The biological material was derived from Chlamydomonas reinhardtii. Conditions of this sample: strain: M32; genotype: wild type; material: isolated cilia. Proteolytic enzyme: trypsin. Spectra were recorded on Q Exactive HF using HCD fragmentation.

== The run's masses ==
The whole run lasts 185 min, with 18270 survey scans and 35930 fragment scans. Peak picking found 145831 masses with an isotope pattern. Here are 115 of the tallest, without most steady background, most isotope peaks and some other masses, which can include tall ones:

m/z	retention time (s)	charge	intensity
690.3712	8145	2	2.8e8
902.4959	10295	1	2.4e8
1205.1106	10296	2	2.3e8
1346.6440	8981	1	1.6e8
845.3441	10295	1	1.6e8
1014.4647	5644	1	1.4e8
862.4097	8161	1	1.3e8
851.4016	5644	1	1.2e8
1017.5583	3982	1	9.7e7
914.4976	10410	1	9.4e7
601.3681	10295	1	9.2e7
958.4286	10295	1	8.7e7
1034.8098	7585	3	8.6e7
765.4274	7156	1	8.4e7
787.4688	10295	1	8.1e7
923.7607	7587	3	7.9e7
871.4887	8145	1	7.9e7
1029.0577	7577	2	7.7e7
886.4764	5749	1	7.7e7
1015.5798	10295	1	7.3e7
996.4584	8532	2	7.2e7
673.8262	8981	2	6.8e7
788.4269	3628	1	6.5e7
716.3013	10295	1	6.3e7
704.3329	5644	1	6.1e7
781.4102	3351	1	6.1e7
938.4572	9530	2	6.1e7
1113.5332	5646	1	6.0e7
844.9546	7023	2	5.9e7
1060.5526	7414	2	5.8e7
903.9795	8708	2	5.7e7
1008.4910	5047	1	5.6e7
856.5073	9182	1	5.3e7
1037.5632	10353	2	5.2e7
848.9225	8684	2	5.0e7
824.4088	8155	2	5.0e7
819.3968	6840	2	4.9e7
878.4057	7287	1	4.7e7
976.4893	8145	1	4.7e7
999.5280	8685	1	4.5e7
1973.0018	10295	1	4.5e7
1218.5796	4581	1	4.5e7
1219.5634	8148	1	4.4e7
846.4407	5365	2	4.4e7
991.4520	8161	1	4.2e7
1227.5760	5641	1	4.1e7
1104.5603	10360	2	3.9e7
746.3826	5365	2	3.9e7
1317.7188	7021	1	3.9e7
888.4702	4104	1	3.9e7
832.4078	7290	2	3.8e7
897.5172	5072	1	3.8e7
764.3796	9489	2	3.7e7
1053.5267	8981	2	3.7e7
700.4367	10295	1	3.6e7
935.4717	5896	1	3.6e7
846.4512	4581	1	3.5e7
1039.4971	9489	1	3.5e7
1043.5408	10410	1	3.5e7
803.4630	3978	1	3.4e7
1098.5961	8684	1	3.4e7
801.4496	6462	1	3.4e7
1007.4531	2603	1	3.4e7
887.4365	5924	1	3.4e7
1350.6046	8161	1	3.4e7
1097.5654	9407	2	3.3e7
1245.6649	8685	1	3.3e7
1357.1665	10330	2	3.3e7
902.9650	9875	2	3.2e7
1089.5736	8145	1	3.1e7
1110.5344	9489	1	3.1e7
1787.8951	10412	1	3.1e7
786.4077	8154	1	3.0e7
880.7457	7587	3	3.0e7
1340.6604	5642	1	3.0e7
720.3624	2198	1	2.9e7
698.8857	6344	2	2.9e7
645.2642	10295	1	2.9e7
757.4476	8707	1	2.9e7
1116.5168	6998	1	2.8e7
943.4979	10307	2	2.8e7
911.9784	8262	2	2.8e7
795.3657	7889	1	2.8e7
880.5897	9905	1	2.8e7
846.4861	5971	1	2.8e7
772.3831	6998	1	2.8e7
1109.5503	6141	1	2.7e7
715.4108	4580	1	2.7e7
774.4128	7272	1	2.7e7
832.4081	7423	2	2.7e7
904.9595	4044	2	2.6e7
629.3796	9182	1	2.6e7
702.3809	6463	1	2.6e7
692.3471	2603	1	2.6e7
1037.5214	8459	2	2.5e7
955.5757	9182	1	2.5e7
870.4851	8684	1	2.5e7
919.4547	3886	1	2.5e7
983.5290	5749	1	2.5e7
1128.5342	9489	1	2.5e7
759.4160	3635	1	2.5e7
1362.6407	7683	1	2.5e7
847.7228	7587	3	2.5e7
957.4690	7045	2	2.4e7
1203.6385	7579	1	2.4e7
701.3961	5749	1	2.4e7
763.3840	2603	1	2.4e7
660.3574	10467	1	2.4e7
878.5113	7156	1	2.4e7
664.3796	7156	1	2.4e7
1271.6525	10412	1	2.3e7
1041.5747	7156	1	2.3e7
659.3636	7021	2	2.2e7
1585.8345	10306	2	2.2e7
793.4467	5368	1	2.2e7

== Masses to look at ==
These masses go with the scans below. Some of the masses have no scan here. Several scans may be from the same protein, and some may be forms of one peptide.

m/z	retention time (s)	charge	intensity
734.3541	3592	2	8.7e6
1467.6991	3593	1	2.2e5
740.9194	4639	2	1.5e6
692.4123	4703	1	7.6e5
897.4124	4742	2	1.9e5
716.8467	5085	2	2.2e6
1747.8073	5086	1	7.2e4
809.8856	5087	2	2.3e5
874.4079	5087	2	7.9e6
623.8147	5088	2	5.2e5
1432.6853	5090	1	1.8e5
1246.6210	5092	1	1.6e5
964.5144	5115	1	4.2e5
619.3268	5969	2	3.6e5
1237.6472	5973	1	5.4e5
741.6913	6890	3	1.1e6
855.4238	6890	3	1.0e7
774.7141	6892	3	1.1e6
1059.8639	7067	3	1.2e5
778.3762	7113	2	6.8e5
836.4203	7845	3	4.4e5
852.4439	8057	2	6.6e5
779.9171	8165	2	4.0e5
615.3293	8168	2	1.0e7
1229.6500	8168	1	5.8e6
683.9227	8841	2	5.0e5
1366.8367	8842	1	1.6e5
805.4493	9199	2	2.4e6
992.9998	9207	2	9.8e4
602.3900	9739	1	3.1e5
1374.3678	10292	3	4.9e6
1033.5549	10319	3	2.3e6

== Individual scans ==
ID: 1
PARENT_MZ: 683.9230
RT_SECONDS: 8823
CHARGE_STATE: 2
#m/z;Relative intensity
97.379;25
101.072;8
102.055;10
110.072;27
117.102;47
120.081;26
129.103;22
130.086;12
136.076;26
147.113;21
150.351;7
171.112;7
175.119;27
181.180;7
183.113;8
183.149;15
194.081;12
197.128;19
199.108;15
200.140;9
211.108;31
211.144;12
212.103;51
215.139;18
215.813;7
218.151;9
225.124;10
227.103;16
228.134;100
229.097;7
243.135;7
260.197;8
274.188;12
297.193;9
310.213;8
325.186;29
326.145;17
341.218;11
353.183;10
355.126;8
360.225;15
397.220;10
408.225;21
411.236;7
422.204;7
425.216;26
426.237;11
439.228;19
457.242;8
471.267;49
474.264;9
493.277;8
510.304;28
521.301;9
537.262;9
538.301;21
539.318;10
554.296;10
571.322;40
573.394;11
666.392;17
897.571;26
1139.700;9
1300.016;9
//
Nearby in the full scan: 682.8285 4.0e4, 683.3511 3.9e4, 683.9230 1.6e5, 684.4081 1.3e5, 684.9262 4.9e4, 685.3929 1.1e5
Match: VQLEPNITLVLK - 99%
Explained peaks:
| m/z | ion |
|---|---|
| 228.13 | b2+ |
| 211.11 | b2-NH3+ |
| 325.19 | int PNI |
| 897.57 | y8+ |
| 129.10 | y1-H2O+ |
| 147.11 | y1+ |
| 130.09 | y1-NH3+ |
| 426.24 | int PNIT |
| 341.22 | b3+ |
| 573.39 | y5+ |
| 102.06 | imm. E |
| 539.32 | int PNITL |
| 1139.70 | y10+ |
| 200.14 | a2+ |
| 260.20 | y2+ |
| 101.07 | imm. Q |

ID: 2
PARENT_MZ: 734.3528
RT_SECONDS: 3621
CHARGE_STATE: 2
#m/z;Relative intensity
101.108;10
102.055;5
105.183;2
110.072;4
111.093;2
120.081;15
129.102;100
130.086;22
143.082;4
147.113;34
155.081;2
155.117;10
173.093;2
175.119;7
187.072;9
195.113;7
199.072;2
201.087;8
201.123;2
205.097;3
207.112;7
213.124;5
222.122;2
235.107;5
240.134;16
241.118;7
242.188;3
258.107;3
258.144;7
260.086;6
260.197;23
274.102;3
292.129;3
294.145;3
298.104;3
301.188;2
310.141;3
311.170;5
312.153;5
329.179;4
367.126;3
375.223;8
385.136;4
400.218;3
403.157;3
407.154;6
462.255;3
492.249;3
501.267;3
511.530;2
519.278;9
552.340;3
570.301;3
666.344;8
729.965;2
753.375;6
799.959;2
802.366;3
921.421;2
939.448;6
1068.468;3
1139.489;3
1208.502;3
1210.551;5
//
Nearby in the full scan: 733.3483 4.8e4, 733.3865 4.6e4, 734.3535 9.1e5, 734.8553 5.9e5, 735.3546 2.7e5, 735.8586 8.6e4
Match: KEAAEGESFGSDLK - 99%
Explained peaks:
| m/z | ion |
|---|---|
| 129.10 | y1-H2O+ |
| 147.11 | y1+ |
| 260.20 | y2+ |
| 130.09 | y1-NH3+ |
| 240.13 | b2-H2O+ |
| 120.08 | imm. F |
| 101.11 | a1+ |
| 519.28 | y5+ |
| 187.07 | int EG |
| 375.22 | y3+ |
| 666.34 | y6+ |
| 201.09 | int EA |
| 241.12 | b2-NH3+ |
| 258.14 | b2+ |
| 207.11 | int SF-CO |
| 407.15 | int FGSD |
| 939.45 | y9+ |
| 260.09 | int GSD |
| 753.38 | y7+ |
| 102.06 | imm. E |
| 1210.55 | y12+ |
| 311.17 | b3-H2O+ |
| 235.11 | int SF |
| 312.15 | b3-NH3+ |
| 329.18 | b3+ |
| 143.08 | int AA |
| 205.10 | int FG |
| 462.26 | y4+ |
| 501.27 | y5-H2O+ |
| 400.22 | b4+ |
| 292.13 | int SFG |
| 258.11 | int AEG |
| 1208.50 | b12+ |
| 242.19 | y2-H2O+ |
| 274.10 | int GES |
| 802.37 | b8+ |
| 1068.47 | y10+ |
| 173.09 | int EA-CO |
| 301.19 | a3+ |
| 921.42 | y9-H2O+ |

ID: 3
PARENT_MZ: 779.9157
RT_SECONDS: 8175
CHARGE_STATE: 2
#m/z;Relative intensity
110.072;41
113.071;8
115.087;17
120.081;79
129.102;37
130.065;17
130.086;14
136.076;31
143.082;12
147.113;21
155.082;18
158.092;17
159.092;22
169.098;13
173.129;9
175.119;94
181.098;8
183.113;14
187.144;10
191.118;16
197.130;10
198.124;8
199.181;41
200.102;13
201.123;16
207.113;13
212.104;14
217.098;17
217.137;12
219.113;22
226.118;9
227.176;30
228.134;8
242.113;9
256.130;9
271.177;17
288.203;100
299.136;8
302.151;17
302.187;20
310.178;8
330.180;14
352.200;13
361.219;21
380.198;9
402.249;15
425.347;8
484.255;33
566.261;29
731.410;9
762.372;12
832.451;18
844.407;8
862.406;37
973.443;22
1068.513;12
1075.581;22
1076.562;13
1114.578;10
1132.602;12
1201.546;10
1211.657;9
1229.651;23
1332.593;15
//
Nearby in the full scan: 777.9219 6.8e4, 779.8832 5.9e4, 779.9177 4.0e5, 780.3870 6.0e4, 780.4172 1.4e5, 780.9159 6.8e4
Match: FS(-18.01)LPGSGVTLSQDLR - 85%
Explained peaks:
| m/z | ion |
|---|---|
| 288.20 | y2+ |
| 175.12 | y1+ |
| 120.08 | imm. F |
| 484.26 | b5+ |
| 1229.65 | y12+ |
| 1075.58 | y10+ |
| 302.19 | a3+ |
| 832.45 | y7+ |
| 271.18 | y2-NH3+ |
| 158.09 | y1-NH3+ |
| 217.10 | b2+ |
| 330.18 | b3+ |
| 1132.60 | y11+ |
| 1114.58 | y11-H2O+ |
| 731.41 | y6+ |
| 242.11 | int PGS |
| 299.14 | int PGSG |

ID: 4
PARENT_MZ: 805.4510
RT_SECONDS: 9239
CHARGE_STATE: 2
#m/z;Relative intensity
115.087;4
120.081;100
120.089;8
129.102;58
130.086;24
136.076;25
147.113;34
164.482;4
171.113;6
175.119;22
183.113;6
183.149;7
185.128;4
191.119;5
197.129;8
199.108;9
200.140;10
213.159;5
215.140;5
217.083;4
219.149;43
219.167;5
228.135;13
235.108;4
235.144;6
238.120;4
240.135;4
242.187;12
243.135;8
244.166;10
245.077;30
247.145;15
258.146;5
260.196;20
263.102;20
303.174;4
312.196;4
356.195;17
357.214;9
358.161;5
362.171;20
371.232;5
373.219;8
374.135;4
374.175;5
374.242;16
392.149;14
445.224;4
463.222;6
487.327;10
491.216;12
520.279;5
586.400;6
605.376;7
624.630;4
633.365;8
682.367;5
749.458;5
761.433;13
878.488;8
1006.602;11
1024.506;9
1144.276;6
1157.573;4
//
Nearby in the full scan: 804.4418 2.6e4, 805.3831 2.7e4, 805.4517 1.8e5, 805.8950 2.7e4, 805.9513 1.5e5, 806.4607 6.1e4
Match: VFDEIKEYVLNLK - 99%
Explained peaks:
| m/z | ion |
|---|---|
| 120.08 | imm. F |
| 129.10 | y1-H2O+ |
| 219.15 | a2+ |
| 147.11 | y1+ |
| 245.08 | int DE |
| 136.08 | imm. Y |
| 130.09 | y1-NH3+ |
| 362.17 | b3+ |
| 260.20 | y2+ |
| 263.10 | int FD |
| 374.24 | y3+ |
| 247.15 | b2+ |
| 392.15 | int FDE |
| 228.14 | int LN |
| 491.22 | b4+ |
| 242.19 | y2-H2O+ |
| 1006.60 | y8+ |
| 487.33 | y4+ |
| 200.14 | int LN-CO |
| 1024.51 | b8+ |
| 357.21 | y3-NH3+ |
| 243.14 | int EI |
| 878.49 | y7+ |
| 463.22 | a4+ |
| 586.40 | y5+ |
| 215.14 | int EI-CO |
| 358.16 | int DEI |
| 682.37 | y11++ |
| 371.23 | int EIK |
| 749.46 | y6+ |
| 520.28 | int KEYV |
| 213.16 | int VL |
| 258.15 | int KE |
| 217.08 | int DE-CO |
| 240.14 | int KE-H2O |
| 374.14 | int FDE-H2O |
| 235.11 | int FD-CO |

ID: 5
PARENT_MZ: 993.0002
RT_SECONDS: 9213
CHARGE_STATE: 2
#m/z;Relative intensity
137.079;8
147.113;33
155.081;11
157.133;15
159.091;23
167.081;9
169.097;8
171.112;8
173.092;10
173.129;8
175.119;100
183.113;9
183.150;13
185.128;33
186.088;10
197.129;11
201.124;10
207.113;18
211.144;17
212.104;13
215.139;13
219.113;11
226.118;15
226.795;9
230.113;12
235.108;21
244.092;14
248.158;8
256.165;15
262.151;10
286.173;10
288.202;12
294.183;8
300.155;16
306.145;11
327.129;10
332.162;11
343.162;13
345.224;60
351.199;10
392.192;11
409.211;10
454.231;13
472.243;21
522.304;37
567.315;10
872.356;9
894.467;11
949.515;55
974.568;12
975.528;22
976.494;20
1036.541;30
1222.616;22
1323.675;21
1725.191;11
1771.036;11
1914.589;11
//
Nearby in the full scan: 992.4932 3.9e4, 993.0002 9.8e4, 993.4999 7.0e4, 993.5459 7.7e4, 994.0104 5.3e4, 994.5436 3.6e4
Match: YAANELTWGSLYVGDGLR - 90%
Explained peaks:
| m/z | ion |
|---|---|
| 175.12 | y1+ |
| 345.22 | y3+ |
| 1036.54 | y10+ |
| 159.09 | imm. W |
| 1222.62 | y11+ |
| 235.11 | b2+ |
| 1323.68 | y12+ |
| 207.11 | a2+ |
| 343.16 | int GDGL |
| 288.20 | y2+ |
| 306.15 | b3+ |

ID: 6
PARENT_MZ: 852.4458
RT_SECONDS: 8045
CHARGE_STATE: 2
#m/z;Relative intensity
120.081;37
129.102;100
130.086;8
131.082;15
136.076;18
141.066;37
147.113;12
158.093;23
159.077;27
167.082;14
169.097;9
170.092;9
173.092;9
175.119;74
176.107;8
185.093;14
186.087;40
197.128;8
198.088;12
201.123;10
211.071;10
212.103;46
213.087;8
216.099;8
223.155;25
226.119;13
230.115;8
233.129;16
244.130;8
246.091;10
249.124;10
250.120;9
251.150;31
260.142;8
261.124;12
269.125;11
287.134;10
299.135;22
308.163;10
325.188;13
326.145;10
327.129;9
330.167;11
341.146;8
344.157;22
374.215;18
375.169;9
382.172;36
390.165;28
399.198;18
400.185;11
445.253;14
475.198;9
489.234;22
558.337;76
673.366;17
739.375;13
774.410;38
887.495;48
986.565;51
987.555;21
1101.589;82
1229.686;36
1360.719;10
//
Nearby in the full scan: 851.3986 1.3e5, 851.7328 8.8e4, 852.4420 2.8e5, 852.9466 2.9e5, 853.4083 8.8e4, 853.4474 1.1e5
Match: GTANMKDVLTDLAGAAR - 99%
Explained peaks:
| m/z | ion |
|---|---|
| 1101.59 | y11+ |
| 558.34 | y6+ |
| 175.12 | y1+ |
| 986.57 | y10+ |
| 887.50 | y9+ |
| 212.10 | b3-H2O+ |
| 186.09 | int AN |
| 774.41 | y8+ |
| 141.07 | b2-H2O+ |
| 1229.69 | y12+ |
| 159.08 | b2+ |
| 158.09 | y1-NH3+ |
| 344.16 | b4+ |
| 374.22 | y4+ |
| 673.37 | y7+ |
| 131.08 | a2+ |
| 445.25 | y5+ |
| 330.17 | int LTD |
| 269.13 | int TAN-H2O |
| 287.13 | int TAN |
| 326.15 | b4-H2O+ |
| 246.09 | int NM |
| 1360.72 | y13+ |
| 475.20 | b5+ |
| 173.09 | int TA |
| 375.17 | int MKD |
| 327.13 | b4-NH3+ |
| 244.13 | int KD |
| 260.14 | int MK |
| 230.12 | b3+ |

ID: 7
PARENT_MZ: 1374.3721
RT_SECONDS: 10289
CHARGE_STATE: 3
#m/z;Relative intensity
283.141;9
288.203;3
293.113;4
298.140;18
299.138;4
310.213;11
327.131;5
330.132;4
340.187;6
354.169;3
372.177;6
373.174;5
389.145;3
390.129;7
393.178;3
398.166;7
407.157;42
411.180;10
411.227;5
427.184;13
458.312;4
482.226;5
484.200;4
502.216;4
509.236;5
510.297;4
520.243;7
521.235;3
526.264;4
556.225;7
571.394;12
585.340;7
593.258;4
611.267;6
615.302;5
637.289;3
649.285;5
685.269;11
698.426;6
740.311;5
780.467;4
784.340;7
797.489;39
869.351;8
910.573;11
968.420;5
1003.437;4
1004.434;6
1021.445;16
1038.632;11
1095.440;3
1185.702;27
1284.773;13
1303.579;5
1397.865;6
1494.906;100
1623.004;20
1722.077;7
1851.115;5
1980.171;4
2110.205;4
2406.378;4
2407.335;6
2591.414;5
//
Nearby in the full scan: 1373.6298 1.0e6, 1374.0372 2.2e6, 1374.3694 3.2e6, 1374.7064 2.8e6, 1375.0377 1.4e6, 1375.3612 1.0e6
Match: NYELEEKDPNAPEPSPEAEEEVKPLVFQIPELAVLR picked at isotope +2 - 98%
Explained peaks:
| m/z | ion |
|---|---|
| 1494.91 | y13+ |
| 407.16 | b3+ |
| 797.49 | y7+ |
| 1185.70 | y10+ |
| 1623.00 | y14+ |
| 298.14 | int APE |
| 1021.45 | b8+ |
| 1284.77 | y11+ |
| 427.18 | int PEAE |
| 571.39 | y5+ |
| 685.27 | int PEAEEE |
| 310.21 | int PLV |
| 910.57 | y8+ |
| 1038.63 | y9+ |
| 283.14 | int PNA |
| 390.13 | b3-NH3+ |
| 520.24 | b4+ |
| 556.23 | int PEAEE |
| 585.34 | int PLVFQ |
| 1722.08 | y15+ |
| 398.17 | int DPNA |
| 372.18 | int ELE |
| 340.19 | int IPE |
| 698.43 | int PLVFQI |
| 1004.43 | b8-H2O+ 13C |
| 1397.87 | y12+ |
| 611.27 | int PSPEAE |
| 482.23 | int PSPEA |
| 1303.58 | b11+ |
| 649.29 | b5+ |
| 509.24 | int PNAPE |
| 1851.12 | y16+ |
| 327.13 | int DPN |
| 373.17 | int EKD |
| 411.23 | int PELA |
| 502.22 | int EEKD |
| 1003.44 | b8-H2O+ |
| 458.31 | y4+ |
| 1980.17 | y17+ |
| 293.11 | int YE |
| 330.13 | int EAE |
| 510.30 | int PELAV |
| 780.47 | y7-NH3+ |
| 389.15 | b3-H2O+ |
| 354.17 | int ELE-H2O |
| 288.20 | y2+ |

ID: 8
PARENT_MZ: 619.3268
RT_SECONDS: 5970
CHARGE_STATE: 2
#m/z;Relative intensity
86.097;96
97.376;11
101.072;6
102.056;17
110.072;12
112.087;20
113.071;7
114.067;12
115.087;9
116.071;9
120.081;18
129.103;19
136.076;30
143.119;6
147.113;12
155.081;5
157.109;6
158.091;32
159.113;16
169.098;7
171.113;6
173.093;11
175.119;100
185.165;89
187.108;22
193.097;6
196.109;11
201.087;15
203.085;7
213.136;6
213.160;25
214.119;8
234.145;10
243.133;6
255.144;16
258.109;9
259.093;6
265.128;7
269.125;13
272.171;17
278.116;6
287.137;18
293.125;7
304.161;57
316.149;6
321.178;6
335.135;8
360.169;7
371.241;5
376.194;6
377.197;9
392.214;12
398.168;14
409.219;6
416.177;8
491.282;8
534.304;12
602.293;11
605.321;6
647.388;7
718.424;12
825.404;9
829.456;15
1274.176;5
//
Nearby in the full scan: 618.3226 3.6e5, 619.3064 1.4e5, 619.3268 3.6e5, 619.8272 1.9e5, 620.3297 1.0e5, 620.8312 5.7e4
Match: LVAEGYNVASSK - 98%
Explained peaks:
| m/z | ion |
|---|---|
| 86.10 | imm. L/I |
| 185.17 | a2+ |
| 136.08 | imm. Y |
| 213.16 | b2+ |
| 129.10 | y1-H2O+ |
| 102.06 | imm. E |
| 392.21 | y4+ |
| 147.11 | y1+ |
| 234.15 | y2+ |
| 825.40 | y8+ |
| 258.11 | int AEG |
| 335.14 | int GYN |
| 491.28 | y5+ |
| 605.32 | y6+ |
| 321.18 | y3+ |

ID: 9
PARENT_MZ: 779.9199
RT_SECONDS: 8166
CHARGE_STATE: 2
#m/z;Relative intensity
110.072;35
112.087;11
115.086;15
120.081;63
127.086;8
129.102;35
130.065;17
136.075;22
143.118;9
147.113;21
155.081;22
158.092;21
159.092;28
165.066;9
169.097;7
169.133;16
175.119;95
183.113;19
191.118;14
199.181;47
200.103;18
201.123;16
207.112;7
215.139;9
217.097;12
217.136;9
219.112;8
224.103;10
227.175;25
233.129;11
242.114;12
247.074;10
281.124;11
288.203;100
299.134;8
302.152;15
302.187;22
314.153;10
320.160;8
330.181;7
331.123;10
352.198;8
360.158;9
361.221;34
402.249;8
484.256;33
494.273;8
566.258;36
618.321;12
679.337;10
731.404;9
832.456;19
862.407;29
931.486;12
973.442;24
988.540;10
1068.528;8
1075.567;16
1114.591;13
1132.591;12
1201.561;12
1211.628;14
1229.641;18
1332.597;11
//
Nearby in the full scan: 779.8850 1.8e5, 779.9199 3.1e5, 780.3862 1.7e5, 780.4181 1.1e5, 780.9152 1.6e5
Same precursor as scan 3 and at about the same time. Shared peaks include scan 3's b5+, y1+, y2+, y6+, y7+, y10+, y11+ and y12+.
Match: FS(-18.01)LPGSGVTLSQDLR - 85%
Explained peaks:
| m/z | ion |
|---|---|
| 288.20 | y2+ |
| 175.12 | y1+ |
| 120.08 | imm. F |
| 484.26 | b5+ |
| 302.19 | a3+ |
| 158.09 | y1-NH3+ |
| 832.46 | y7+ |
| 1229.64 | y12+ |
| 1075.57 | y10+ |
| 1211.63 | y12-H2O+ |
| 1114.59 | y11-H2O+ |
| 217.10 | b2+ |
| 1132.59 | y11+ |
| 242.11 | int PGS |
| 618.32 | y5+ |
| 112.09 | imm. R-NH3 |
| 331.12 | int SQD |
| 224.10 | int PGS-H2O |
| 988.54 | y9+ |
| 731.40 | y6+ |
| 299.13 | int PGSG |
| 330.18 | b3+ |

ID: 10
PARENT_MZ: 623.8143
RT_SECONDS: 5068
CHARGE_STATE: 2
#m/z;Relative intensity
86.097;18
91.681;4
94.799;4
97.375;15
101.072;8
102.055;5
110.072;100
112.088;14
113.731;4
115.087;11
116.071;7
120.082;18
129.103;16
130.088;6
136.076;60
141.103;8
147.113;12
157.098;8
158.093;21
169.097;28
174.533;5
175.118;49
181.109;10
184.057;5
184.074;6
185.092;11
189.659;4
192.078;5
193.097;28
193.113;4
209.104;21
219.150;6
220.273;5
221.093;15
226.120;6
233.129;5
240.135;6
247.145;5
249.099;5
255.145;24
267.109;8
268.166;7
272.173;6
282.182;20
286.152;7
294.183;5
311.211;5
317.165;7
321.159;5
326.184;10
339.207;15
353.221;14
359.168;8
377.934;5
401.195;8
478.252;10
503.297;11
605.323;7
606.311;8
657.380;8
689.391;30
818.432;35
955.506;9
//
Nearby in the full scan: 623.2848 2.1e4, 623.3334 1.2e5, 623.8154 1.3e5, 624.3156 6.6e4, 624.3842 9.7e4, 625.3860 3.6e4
Match: GYAHESVSLGAR - 99%
Explained peaks:
| m/z | ion |
|---|---|
| 110.07 | imm. H |
| 136.08 | imm. Y |
| 175.12 | y1+ |
| 818.43 | y8+ |
| 689.39 | y7+ |
| 193.10 | a2+ |
| 158.09 | y1-NH3+ |
| 209.10 | int AH |
| 86.10 | imm. L/I |
| 221.09 | b2+ |
| 112.09 | imm. R-NH3 |
| 503.30 | y5+ |
| 478.25 | y9++ |
| 181.11 | int AH-CO |
| 955.51 | y9+ |
| 267.11 | int HE |
| 286.15 | y3-NH3+ |
| 102.06 | imm. E |
| 249.10 | int HE-H2O |

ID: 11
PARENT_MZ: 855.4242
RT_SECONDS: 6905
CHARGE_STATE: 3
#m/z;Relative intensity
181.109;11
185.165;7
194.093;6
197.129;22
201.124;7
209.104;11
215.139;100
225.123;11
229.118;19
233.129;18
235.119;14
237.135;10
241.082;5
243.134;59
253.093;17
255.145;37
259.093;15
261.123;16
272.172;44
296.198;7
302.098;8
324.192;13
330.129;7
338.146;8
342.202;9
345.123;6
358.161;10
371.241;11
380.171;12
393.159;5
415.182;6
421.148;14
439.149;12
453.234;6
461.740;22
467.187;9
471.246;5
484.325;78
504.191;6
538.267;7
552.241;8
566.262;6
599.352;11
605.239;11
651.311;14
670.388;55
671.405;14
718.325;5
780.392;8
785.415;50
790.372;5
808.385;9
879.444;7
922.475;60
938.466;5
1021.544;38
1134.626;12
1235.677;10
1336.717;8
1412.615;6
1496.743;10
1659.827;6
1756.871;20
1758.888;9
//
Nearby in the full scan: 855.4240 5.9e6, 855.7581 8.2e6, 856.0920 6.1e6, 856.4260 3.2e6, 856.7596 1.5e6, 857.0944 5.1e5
Match: ELVEEAHPYC(+57.02)TTIVHDADLVPR - 99%
Explained peaks:
| m/z | ion |
|---|---|
| 215.14 | a2+ |
| 484.33 | y4+ |
| 922.48 | y8+ |
| 243.13 | b2+ |
| 670.39 | y6+ |
| 785.42 | y7+ |
| 272.17 | y2+ |
| 1021.54 | y9+ |
| 255.15 | y2-NH3+ |
| 461.74 | y8++ |
| 197.13 | int VP |
| 1756.87 | y15+ |
| 229.12 | int VE |
| 233.13 | int PY-CO |
| 253.09 | int HD |
| 261.12 | int PY |
| 259.09 | int EE |
| 235.12 | int HP |
| 324.19 | b3-H2O+ |
| 1134.63 | y10+ |
| 599.35 | y5+ |
| 225.12 | b2-H2O+ |
| 181.11 | int AH-CO |
| 209.10 | int AH |
| 371.24 | y3+ |
| 1496.74 | y13+ |
| 237.14 | int VH |
| 358.16 | int VEE |
| 1235.68 | y11+ |
| 808.39 | b7+ |
| 467.19 | int EEAH |
| 342.20 | b3+ |
| 1336.72 | y12+ |
| 302.10 | int DAD |
| 780.39 | a7+ |
| 338.15 | int EAH |
| 330.13 | int EEA |
| 201.12 | int VE-CO |
| 415.18 | int DADL |
| 1659.83 | y14+ |
| 1412.62 | b12-H2O+ |
| 453.23 | b4-H2O+ |
| 471.25 | b4+ |
| 790.37 | b7-H2O+ |
| 938.47 | y16-H2O++ |
| 241.08 | int EE-H2O |

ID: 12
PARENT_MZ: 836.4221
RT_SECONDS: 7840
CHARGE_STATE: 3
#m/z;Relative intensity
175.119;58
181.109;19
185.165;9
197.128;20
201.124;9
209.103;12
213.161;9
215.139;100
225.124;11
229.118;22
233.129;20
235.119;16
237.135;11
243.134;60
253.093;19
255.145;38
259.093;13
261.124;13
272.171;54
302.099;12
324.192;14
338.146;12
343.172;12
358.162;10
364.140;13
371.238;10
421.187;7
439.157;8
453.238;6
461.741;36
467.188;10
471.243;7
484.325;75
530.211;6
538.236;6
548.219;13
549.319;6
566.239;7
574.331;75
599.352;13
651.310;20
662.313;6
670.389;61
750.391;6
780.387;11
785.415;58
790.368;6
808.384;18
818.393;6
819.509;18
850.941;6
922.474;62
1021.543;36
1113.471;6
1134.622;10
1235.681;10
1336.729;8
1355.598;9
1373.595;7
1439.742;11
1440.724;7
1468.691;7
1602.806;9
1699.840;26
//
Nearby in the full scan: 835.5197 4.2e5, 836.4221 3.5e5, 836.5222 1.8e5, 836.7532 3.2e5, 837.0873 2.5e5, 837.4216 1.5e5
Compared with scan 11, the neutral mass is about 57.01 Da lighter. Recurring here: that scan's y6+, y7+, y8+, y8++, y9+, y10+, y11+ and y12+. Moved by the same mass: scan 11's y13+ to 1439.74, y14+ to 1602.81, y15+ to 1699.84.
Match: ELVEEAHPYCTTIVHDADLVPR - 99%
Explained peaks:
| m/z | ion |
|---|---|
| 215.14 | a2+ |
| 484.33 | y4+ |
| 922.47 | y8+ |
| 670.39 | y6+ |
| 243.13 | b2+ |
| 175.12 | y1+ |
| 785.42 | y7+ |
| 272.17 | y2+ |
| 255.15 | y2-NH3+ |
| 1021.54 | y9+ |
| 461.74 | y8++ |
| 1699.84 | y15+ |
| 229.12 | int VE |
| 197.13 | int VP |
| 233.13 | int PY-CO |
| 253.09 | int HD |
| 181.11 | int AH-CO |
| 808.38 | b7+ |
| 235.12 | int HP |
| 324.19 | b3-H2O+ |
| 261.12 | int PY |
| 599.35 | y5+ |
| 259.09 | int EE |
| 209.10 | int AH |
| 302.10 | int DAD |
| 338.15 | int EAH |
| 780.39 | a7+ |
| 1439.74 | y13+ |
| 237.14 | int VH |
| 225.12 | b2-H2O+ |
| 1134.62 | y10+ |
| 358.16 | int VEE |
| 1235.68 | y11+ |
| 371.24 | y3+ |
| 467.19 | int EEAH |
| 201.12 | int VE-CO |
| 1602.81 | y14+ |
| 185.17 | int LV-CO |
| 1355.60 | b12-H2O+ |
| 213.16 | int LV |
| 1336.73 | y12+ |
| 439.16 | int HDAD |
| 471.24 | b4+ |
| 1373.60 | b12+ |
| 1468.69 | b13-H2O+ |
| 453.24 | b4-H2O+ |
| 790.37 | b7-H2O+ |

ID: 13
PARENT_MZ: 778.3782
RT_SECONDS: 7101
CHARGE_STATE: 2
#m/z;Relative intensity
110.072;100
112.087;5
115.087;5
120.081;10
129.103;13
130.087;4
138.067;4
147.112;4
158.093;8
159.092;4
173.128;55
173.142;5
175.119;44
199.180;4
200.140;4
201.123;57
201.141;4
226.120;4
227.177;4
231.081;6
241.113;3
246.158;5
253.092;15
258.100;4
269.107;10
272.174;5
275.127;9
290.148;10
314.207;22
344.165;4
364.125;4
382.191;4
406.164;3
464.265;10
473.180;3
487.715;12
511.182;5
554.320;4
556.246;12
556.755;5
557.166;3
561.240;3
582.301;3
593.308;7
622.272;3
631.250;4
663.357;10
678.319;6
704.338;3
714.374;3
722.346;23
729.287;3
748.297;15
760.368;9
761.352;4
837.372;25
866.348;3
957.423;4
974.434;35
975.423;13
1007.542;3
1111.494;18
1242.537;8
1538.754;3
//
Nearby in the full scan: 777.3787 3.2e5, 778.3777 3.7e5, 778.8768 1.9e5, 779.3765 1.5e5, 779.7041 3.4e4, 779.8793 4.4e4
Match: SILMHHDEEFAAR - 99%
Explained peaks:
| m/z | ion |
|---|---|
| 110.07 | imm. H |
| 201.12 | b2+ |
| 173.13 | a2+ |
| 175.12 | y1+ |
| 974.43 | y8+ |
| 837.37 | y7+ |
| 722.35 | y6+ |
| 314.21 | b3+ |
| 1111.49 | y9+ |
| 253.09 | int HD |
| 556.25 | y9++ |
| 487.72 | y8++ |
| 269.11 | int MH |
| 464.27 | y4+ |
| 120.08 | imm. F |
| 290.15 | int FAA |
| 275.13 | int HH |
| 1242.54 | y10+ |
| 158.09 | y1-NH3+ |
| 593.31 | y5+ |
| 678.32 | y11++ |
| 112.09 | imm. R-NH3 |
| 511.18 | int HDEE |
| 246.16 | y2+ |
| 382.19 | int LMH |
| 957.42 | y8-NH3+ |
| 227.18 | int IL |
| 199.18 | int IL-CO |
| 704.34 | y6-H2O+ |
| 241.11 | int MH-CO |
| 406.16 | int MHH |
| 582.30 | b5+ |

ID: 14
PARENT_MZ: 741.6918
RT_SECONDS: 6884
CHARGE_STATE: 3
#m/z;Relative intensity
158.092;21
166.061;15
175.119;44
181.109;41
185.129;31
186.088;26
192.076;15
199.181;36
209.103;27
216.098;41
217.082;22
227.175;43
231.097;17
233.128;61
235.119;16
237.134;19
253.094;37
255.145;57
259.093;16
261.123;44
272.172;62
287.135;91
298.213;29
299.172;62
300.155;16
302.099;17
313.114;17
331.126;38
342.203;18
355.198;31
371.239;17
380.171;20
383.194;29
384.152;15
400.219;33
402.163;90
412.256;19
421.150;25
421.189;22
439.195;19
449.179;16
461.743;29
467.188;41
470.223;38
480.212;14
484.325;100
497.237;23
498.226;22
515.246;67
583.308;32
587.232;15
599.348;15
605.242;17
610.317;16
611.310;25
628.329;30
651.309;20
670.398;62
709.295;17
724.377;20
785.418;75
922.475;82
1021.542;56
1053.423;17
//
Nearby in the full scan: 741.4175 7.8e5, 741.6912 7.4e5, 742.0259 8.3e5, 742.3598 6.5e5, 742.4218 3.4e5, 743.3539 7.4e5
Relative to scan 12, this peptide measures about 284.19 Da lighter. Recurring here: scan 12's y2+, y3+, y4+, y5+, y7+, y8+, y8++ and y9+.
Match: EEAHPYC(+57.02)TTIVHDADLVPR - 99%
Explained peaks:
| m/z | ion |
|---|---|
| 484.33 | y4+ |
| 922.48 | y8+ |
| 785.42 | y7+ |
| 272.17 | y2+ |
| 255.15 | y2-NH3+ |
| 1021.54 | y9+ |
| 175.12 | y1+ |
| 467.19 | b4+ |
| 461.74 | y8++ |
| 158.09 | y1-NH3+ |
| 439.20 | a4+ |
| 709.30 | b6-H2O+ |
| 371.24 | y3+ |
| 302.10 | int DAD |
| 231.10 | a2+ |
| 259.09 | b2+ |
| 449.18 | b4-H2O+ |
| 300.16 | int ADL |
| 599.35 | y5+ |

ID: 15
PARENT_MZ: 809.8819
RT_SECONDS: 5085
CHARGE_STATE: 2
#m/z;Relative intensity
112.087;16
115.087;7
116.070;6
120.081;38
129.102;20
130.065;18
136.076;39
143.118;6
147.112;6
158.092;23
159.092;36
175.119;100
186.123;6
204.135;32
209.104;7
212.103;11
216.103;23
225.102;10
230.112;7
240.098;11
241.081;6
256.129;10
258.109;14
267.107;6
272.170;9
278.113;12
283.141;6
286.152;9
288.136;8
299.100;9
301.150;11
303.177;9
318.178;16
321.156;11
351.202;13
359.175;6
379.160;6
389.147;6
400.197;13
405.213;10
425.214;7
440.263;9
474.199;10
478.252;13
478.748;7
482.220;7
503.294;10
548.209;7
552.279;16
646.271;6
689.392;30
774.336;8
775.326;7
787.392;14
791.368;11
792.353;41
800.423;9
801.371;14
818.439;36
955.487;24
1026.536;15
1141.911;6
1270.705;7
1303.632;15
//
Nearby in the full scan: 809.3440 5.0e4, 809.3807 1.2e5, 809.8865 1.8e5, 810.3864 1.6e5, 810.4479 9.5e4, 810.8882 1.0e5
Against scan 10, this peptide measures about 372.14 Da heavier. The peaks in common include that scan's y1+, y5+, y7+, y8+, y9+ and y9++.
Match: WEGGYAHESVSLGAR - 99%
Explained peaks:
| m/z | ion |
|---|---|
| 175.12 | y1+ |
| 136.08 | imm. Y |
| 818.44 | y8+ |
| 159.09 | imm. W |
| 689.39 | y7+ |
| 955.49 | y9+ |
| 158.09 | y1-NH3+ |
| 112.09 | imm. R-NH3 |
| 1026.54 | y10+ |
| 1303.63 | y13+ |
| 801.37 | parent-NH3++ |
| 478.25 | y9++ |
| 278.11 | int GGY |
| 503.29 | y5+ |
| 800.42 | y8-H2O+ |
| 303.18 | y3+ |
| 286.15 | y3-NH3+ |
| 288.14 | a2+ |
| 209.10 | int AH |
| 646.27 | b6-H2O+ |
| 267.11 | int HE |

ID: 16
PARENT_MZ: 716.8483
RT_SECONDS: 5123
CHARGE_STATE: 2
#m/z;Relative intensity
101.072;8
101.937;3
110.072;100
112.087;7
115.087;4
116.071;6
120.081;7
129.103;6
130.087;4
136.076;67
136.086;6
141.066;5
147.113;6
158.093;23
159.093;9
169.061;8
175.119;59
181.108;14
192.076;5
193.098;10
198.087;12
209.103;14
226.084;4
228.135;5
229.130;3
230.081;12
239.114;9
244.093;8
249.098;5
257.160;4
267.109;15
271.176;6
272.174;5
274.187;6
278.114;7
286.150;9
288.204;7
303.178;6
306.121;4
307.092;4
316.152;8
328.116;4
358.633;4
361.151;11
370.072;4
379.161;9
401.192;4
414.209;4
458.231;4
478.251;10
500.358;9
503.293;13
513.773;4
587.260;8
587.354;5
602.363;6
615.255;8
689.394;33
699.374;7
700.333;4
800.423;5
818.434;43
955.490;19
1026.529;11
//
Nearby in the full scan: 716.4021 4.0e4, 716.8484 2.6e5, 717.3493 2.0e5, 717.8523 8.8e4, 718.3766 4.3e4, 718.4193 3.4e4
Compared with scan 15, the neutral mass is about 186.07 Da lighter. Recurring here: scan 15's y1+, y3+, y5+, y7+, y8+, y9+, y9++ and y10+.
Match: EGGYAHESVSLGAR - 99%
Explained peaks:
| m/z | ion |
|---|---|
| 110.07 | imm. H |
| 136.08 | imm. Y |
| 175.12 | y1+ |
| 818.43 | y8+ |
| 689.39 | y7+ |
| 158.09 | y1-NH3+ |
| 955.49 | y9+ |
| 267.11 | int HE |
| 209.10 | int AH |
| 181.11 | int AH-CO |
| 503.29 | y5+ |
| 1026.53 | y10+ |
| 478.25 | y9++ |
| 239.11 | int HE-CO |
| 286.15 | y3-NH3+ |
| 244.09 | b3+ |
| 316.15 | int ESV |
| 615.26 | b6+ |
| 169.06 | b2-H2O+ |
| 587.26 | a6+ |
| 278.11 | int GGY |
| 112.09 | imm. R-NH3 |
| 303.18 | y3+ |
| 602.36 | y6+ |
| 800.42 | y8-H2O+ |
| 249.10 | int HE-H2O |
| 226.08 | b3-H2O+ |
| 513.77 | y10++ |
| 229.13 | y2-NH3+ |

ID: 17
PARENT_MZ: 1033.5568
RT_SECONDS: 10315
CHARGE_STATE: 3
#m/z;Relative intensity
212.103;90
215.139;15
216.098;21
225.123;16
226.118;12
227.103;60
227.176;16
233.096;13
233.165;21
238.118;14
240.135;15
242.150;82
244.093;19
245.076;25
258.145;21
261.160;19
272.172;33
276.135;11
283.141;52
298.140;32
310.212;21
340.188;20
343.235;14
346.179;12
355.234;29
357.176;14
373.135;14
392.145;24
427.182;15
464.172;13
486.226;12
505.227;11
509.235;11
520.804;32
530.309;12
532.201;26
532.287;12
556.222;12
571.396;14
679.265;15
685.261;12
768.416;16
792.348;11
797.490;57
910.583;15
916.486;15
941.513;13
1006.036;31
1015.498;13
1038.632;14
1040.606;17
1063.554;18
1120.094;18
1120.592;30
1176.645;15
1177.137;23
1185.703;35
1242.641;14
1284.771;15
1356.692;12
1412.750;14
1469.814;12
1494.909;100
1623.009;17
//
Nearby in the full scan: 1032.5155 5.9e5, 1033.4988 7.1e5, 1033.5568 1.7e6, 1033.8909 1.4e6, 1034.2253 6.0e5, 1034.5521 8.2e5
Match: PNAPEPSPEAEEEVKPLVFQIPELAVLR - 90%
Explained peaks:
| m/z | ion |
|---|---|
| 1494.91 | y13+ |
| 212.10 | b2+ |
| 797.49 | y7+ |
| 283.14 | b3+ |
| 1185.70 | y10+ |
| 298.14 | int APE |
| 310.21 | int PLV |
| 340.19 | int IPE |
| 1623.01 | y14+ |
| 427.18 | int PEAE |
| 1284.77 | y11+ |
| 910.58 | y8+ |
| 571.40 | y5+ |
| 1038.63 | y9+ |
| 1356.69 | b25++ |
| 509.24 | b5+ |

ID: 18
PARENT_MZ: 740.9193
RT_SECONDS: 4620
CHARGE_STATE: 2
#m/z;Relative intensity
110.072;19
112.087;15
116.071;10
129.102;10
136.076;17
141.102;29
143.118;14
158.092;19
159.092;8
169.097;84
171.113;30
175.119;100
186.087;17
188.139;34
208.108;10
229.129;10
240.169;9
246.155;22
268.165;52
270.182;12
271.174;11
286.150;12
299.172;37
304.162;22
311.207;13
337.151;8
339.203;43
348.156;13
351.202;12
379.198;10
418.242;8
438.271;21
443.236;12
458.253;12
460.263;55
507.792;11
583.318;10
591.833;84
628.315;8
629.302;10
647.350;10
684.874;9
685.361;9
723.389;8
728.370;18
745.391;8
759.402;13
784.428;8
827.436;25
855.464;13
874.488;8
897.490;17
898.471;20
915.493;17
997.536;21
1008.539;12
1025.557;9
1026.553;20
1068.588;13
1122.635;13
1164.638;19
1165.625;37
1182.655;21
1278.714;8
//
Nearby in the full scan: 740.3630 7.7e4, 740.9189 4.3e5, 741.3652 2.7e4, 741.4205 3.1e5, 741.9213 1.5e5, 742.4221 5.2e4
Match: LGQPAVAVVADRER - 99%
Explained peaks:
| m/z | ion |
|---|---|
| 175.12 | y1+ |
| 169.10 | int PA |
| 591.83 | y11++ |
| 460.26 | y3+ |
| 268.17 | int PAV |
| 339.20 | int PAVA |
| 1165.63 | y11-NH3+ |
| 299.17 | b3+ |
| 171.11 | b2+ |
| 141.10 | int PA-CO |
| 827.44 | y7-NH3+ |
| 304.16 | y2+ |
| 1182.66 | y11+ |
| 438.27 | int PAVAV |
| 997.54 | y9-NH3+ |
| 898.47 | y8-NH3+ |
| 158.09 | y1-NH3+ |
| 1164.64 | y11-H2O+ |
| 728.37 | y6-NH3+ |
| 897.49 | y8-H2O+ |
| 915.49 | y8+ |
| 186.09 | int GQ |
| 112.09 | imm. R-NH3 |
| 143.12 | a2+ |
| 1068.59 | y10-NH3+ |
| 270.18 | int VAV |
| 286.15 | y2-H2O+ |
| 443.24 | y3-NH3+ |
| 458.25 | y8++ |
| 271.17 | a3+ |
| 507.79 | y9++ |
| 583.32 | y11-NH3++ |
| 647.35 | y12-NH3++ |
| 379.20 | b4-NH3+ |
| 629.30 | y5-NH3+ |
| 745.39 | y6+ |
| 628.32 | y5-H2O+ |

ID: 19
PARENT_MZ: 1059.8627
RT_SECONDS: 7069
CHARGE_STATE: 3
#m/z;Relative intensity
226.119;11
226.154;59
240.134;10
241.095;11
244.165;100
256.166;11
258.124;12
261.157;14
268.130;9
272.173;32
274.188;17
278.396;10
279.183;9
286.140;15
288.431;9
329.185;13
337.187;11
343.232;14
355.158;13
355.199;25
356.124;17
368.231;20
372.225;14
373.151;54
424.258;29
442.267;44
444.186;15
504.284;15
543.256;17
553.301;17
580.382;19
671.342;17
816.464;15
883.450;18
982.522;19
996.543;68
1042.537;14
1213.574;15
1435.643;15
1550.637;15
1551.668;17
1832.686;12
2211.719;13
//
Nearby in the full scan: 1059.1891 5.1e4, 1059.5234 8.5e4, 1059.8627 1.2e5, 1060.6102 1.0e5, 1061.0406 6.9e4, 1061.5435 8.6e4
Match: WADAVYDKEEVEDPKAALVVSM(+15.99)AAEPTPK picked at isotope +2 - 90%
Explained peaks:
| m/z | ion |
|---|---|
| 244.17 | y2+ |
| 226.15 | y2-H2O+ |
| 373.15 | b3+ |
| 442.27 | y4+ |
| 424.26 | y4-H2O+ |
| 368.23 | int PKAA |
| 580.38 | int PKAALV |
| 982.52 | y10-CH4SO+ |
| 883.45 | y9-CH4SO+ |
| 553.30 | y5-H2O+ |
| 543.26 | b5+ |
| 286.14 | int DAV |
| 444.19 | b4+ |
| 1435.64 | b12+ |
| 258.12 | b2+ |
| 256.17 | int AAL |

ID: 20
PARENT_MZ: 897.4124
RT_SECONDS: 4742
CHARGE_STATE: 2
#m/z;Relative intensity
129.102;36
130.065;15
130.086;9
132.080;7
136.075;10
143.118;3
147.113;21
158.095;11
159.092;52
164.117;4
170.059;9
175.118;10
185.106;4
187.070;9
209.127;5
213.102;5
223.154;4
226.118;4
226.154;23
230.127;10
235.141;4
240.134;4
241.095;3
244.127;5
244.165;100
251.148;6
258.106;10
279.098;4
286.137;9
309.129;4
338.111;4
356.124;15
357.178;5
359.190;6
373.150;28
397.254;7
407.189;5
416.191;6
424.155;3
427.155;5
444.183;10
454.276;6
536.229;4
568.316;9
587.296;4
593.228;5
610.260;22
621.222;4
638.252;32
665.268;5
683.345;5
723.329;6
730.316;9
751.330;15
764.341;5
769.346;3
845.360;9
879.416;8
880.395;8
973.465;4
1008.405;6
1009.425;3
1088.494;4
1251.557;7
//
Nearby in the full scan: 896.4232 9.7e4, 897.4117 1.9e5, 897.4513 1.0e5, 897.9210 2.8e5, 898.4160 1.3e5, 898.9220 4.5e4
Match: WADAVYDKEEVEDPK - 99%
Explained peaks:
| m/z | ion |
|---|---|
| 244.17 | y2+ |
| 159.09 | imm. W |
| 129.10 | y1-H2O+ |
| 373.15 | b3+ |
| 226.15 | y2-H2O+ |
| 147.11 | y1+ |
| 230.13 | a2+ |
| 444.18 | b4+ |
| 136.08 | imm. Y |
| 258.11 | int ADA |
| 286.14 | int DAV |
| 130.09 | y1-NH3+ |
| 1251.56 | y10+ |
| 416.19 | a4+ |
| 359.19 | y3+ |
| 407.19 | int YDK |
| 587.30 | y5+ |
| 1088.49 | y9+ |
| 973.47 | y8+ |
| 536.23 | int YDKE |

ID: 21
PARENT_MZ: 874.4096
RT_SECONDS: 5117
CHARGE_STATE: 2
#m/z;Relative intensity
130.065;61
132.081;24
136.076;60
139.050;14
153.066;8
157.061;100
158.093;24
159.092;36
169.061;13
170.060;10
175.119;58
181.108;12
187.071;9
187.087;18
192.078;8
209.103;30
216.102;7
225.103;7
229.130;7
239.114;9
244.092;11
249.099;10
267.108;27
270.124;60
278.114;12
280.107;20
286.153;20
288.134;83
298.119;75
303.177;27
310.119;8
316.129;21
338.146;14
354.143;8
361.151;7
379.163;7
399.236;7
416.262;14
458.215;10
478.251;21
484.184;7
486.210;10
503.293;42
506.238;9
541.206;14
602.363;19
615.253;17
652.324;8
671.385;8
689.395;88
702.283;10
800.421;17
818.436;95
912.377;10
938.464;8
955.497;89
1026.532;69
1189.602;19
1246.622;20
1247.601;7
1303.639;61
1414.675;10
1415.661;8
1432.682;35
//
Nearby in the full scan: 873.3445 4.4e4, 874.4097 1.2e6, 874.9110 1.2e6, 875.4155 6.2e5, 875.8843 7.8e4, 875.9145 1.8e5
Against scan 15, this peptide measures about 129.06 Da heavier. Shared peaks include that scan's y3+, y5+, y7+, y8+, y9+, y9++, y10+ and y13+.
Match: EWEGGYAHESVSLGAR - 99%
Explained peaks:
| m/z | ion |
|---|---|
| 818.44 | y8+ |
| 955.50 | y9+ |
| 689.40 | y7+ |
| 288.13 | a2+ |
| 298.12 | b2-H2O+ |
| 1026.53 | y10+ |
| 1303.64 | y13+ |
| 136.08 | imm. Y |
| 175.12 | y1+ |
| 503.29 | y5+ |
| 159.09 | imm. W |
| 1432.68 | y14+ |
| 209.10 | int AH |
| 303.18 | y3+ |
| 267.11 | int HE |
| 158.09 | y1-NH3+ |
| 478.25 | y9++ |
| 316.13 | b2+ |
| 1246.62 | y12+ |
| 286.15 | y3-NH3+ |
| 602.36 | y6+ |
| 1189.60 | y11+ |
| 800.42 | y8-H2O+ |
| 338.15 | int AHE |
| 541.21 | b5-H2O+ |
| 416.26 | y4+ |
| 169.06 | int EG-H2O |
| 278.11 | int GGY |
| 181.11 | int AH-CO |
| 244.09 | int EGG |
| 1414.68 | y14-H2O+ |
| 249.10 | int HE-H2O |
| 187.07 | int EG |
| 239.11 | int HE-CO |
| 671.39 | y7-H2O+ |
| 652.32 | y13++ |
| 354.14 | int HES |
| 1415.66 | y14-NH3+ |
| 938.46 | y9-NH3+ |
| 484.18 | b4-H2O+ |
| 229.13 | y2-NH3+ |
| 399.24 | y4-NH3+ |

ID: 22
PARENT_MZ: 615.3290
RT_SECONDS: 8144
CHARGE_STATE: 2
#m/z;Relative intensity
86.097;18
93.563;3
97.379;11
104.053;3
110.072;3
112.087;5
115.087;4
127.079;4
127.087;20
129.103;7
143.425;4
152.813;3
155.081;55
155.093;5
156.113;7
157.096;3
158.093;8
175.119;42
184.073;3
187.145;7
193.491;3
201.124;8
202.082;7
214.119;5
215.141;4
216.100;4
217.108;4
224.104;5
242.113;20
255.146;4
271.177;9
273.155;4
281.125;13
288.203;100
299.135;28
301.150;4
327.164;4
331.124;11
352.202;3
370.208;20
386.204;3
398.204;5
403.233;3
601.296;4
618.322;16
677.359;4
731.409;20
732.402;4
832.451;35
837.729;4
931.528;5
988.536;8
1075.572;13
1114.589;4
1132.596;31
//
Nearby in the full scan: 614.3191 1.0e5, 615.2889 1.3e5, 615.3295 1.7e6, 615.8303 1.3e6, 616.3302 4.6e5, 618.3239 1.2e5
Relative to scan 3, the neutral mass is about 329.17 Da lighter. The peaks in common include scan 3's y1+, y2+, y6+, y7+, y10+ and y11+. Moved by the same mass: that scan's b5+ to 155.08 (b2+ here).
Match: PGSGVTLSQDLR - 99%
Explained peaks:
| m/z | ion |
|---|---|
| 288.20 | y2+ |
| 155.08 | b2+ |
| 175.12 | y1+ |
| 832.45 | y7+ |
| 1132.60 | y11+ |
| 299.14 | b4+ |
| 127.09 | a2+ |
| 731.41 | y6+ |
| 242.11 | b3+ |
| 370.21 | a5+ |
| 86.10 | imm. L/I |
| 618.32 | y5+ |
| 1075.57 | y10+ |
| 281.13 | b4-H2O+ |
| 331.12 | int SQD |
| 271.18 | y2-NH3+ |
| 158.09 | y1-NH3+ |
| 201.12 | int VT |
| 988.54 | y9+ |
| 187.15 | int TL-CO |
| 129.10 | int GV-CO |
| 202.08 | int GSG |
| 398.20 | b5+ |
| 112.09 | imm. R-NH3 |
| 214.12 | a3+ |
| 931.53 | y8+ |
| 224.10 | b3-H2O+ |
| 1114.59 | y11-H2O+ |
| 601.30 | y5-NH3+ |
| 301.15 | int GSGV |
| 216.10 | int SQ |
| 215.14 | int TL |
| 386.20 | y3-NH3+ |
| 184.07 | int GSG-H2O |
| 403.23 | y3+ |
| 157.10 | int GV |

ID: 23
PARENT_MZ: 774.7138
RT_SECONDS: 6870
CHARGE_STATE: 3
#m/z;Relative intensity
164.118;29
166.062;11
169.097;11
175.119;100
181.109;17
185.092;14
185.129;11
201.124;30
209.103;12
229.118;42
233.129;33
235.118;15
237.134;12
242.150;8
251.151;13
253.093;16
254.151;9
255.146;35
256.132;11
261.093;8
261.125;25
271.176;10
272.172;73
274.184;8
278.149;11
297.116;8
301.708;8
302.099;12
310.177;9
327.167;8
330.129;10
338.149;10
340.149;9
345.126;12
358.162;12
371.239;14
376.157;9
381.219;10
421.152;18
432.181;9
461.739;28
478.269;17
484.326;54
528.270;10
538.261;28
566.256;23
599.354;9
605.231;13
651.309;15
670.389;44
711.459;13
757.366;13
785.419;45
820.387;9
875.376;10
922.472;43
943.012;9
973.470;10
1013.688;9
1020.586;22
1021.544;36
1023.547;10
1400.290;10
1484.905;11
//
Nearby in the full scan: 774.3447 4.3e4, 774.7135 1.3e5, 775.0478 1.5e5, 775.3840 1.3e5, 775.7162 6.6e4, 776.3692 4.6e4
Relative to scan 14, the neutral mass is about 99.07 Da heavier. The peaks in common include scan 14's y2+, y3+, y4+, y5+, y7+, y8+, y8++ and y9+. Shifted by that mass: that scan's b2+ to 358.16 (b3+ here), b4+ to 566.26 (b5+ here).
Match: VEEAHPYC(+57.02)TTIVHDADLVPR - 99%
Explained peaks:
| m/z | ion |
|---|---|
| 175.12 | y1+ |
| 272.17 | y2+ |
| 484.33 | y4+ |
| 785.42 | y7+ |
| 670.39 | y6+ |
| 922.47 | y8+ |
| 229.12 | b2+ |
| 1021.54 | y9+ |
| 255.15 | y2-NH3+ |
| 233.13 | int PY-CO |
| 201.12 | a2+ |
| 538.26 | a5+ |
| 461.74 | y8++ |
| 261.13 | int PY |
| 566.26 | b5+ |
| 421.15 | int PYC(+57.02) |
| 181.11 | int AH-CO |
| 253.09 | int HD |
| 235.12 | int HP |
| 371.24 | y3+ |
| 209.10 | int AH |
| 302.10 | int DAD |
| 237.13 | int VH |
| 358.16 | b3+ |
| 338.15 | int EAH |
| 330.13 | int EEA |
| 340.15 | b3-H2O+ |
| 599.35 | y5+ |

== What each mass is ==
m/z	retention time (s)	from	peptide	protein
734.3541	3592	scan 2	KEAAEGESFGSDLK	Fungal lipase-type domain-containing protein (A0A2K3DE56)
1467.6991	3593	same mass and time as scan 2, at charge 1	KEAAEGESFGSDLK	Fungal lipase-type domain-containing protein (A0A2K3DE56)
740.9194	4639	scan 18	LGQPAVAVVADRER	Fungal lipase-type domain-containing protein (A0A2K3DE56)
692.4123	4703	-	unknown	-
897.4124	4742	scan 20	WADAVYDKEEVEDPK	Fungal lipase-type domain-containing protein (A0A2K3DE56)
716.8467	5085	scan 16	EGGYAHESVSLGAR	Fungal lipase-type domain-containing protein (A0A2K3DE56)
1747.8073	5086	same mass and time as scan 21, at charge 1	EWEGGYAHESVSLGAR	Fungal lipase-type domain-containing protein (A0A2K3DE56)
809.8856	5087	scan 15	WEGGYAHESVSLGAR	Fungal lipase-type domain-containing protein (A0A2K3DE56)
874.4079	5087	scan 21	EWEGGYAHESVSLGAR	Fungal lipase-type domain-containing protein (A0A2K3DE56)
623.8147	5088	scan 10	GYAHESVSLGAR	Fungal lipase-type domain-containing protein (A0A2K3DE56)
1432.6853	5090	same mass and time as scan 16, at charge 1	EGGYAHESVSLGAR	Fungal lipase-type domain-containing protein (A0A2K3DE56)
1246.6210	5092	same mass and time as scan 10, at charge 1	GYAHESVSLGAR	Fungal lipase-type domain-containing protein (A0A2K3DE56)
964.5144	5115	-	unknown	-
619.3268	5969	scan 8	LVAEGYNVASSK	RSP9
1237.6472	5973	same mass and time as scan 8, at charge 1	LVAEGYNVASSK	RSP9
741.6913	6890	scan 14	EEAHPYC(+57.02)TTIVHDADLVPR	Fungal lipase-type domain-containing protein (A0A2K3DE56)
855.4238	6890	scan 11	ELVEEAHPYC(+57.02)TTIVHDADLVPR	Fungal lipase-type domain-containing protein (A0A2K3DE56)
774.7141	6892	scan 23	VEEAHPYC(+57.02)TTIVHDADLVPR	Fungal lipase-type domain-containing protein (A0A2K3DE56)
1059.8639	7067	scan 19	WADAVYDKEEVEDPKAALVVSM(+15.99)AAEPTPK picked at isotope +2	Fungal lipase-type domain-containing protein (A0A2K3DE56)
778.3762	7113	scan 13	SILMHHDEEFAAR	Fungal lipase-type domain-containing protein (A0A2K3DE56)
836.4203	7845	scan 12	ELVEEAHPYCTTIVHDADLVPR	Fungal lipase-type domain-containing protein (A0A2K3DE56)
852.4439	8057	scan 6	GTANMKDVLTDLAGAAR	Fungal lipase-type domain-containing protein (A0A2K3DE56)
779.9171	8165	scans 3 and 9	FS(-18.01)LPGSGVTLSQDLR	RSP9
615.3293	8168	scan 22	PGSGVTLSQDLR	RSP9
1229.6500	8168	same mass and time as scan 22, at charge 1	PGSGVTLSQDLR	RSP9
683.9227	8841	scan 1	VQLEPNITLVLK	RSP9
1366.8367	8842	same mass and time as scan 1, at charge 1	VQLEPNITLVLK	RSP9
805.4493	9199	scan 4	VFDEIKEYVLNLK	Fungal lipase-type domain-containing protein (A0A2K3DE56)
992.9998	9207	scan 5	YAANELTWGSLYVGDGLR	RSP9
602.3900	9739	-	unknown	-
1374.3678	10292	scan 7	NYELEEKDPNAPEPSPEAEEEVKPLVFQIPELAVLR picked at isotope +2	RSP9
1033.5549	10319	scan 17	PNAPEPSPEAEEEVKPLVFQIPELAVLR	RSP9

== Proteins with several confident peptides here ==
- Scans 1, 3, 5, 7, 8, 9, 17 and 22: 7 peptides of Radial spoke head protein 9 homolog (RSP9, Q27YU5). These scans cover residues 2-13, 61-72, 119-154, 202-216 and 244-261 of its 269 residues.
- Scans 2, 4, 6, 10, 11, 12, 13, 14, 15, 16, 18, 19, 20, 21 and 23: 14 peptides of Fungal lipase-type domain-containing protein (CHLRE_09g390615v5, A0A2K3DE56). These scans cover residues 25-38, 134-162, 178-191, 200-232, 234-246, 270-282 and 314-335 of its 483 residues.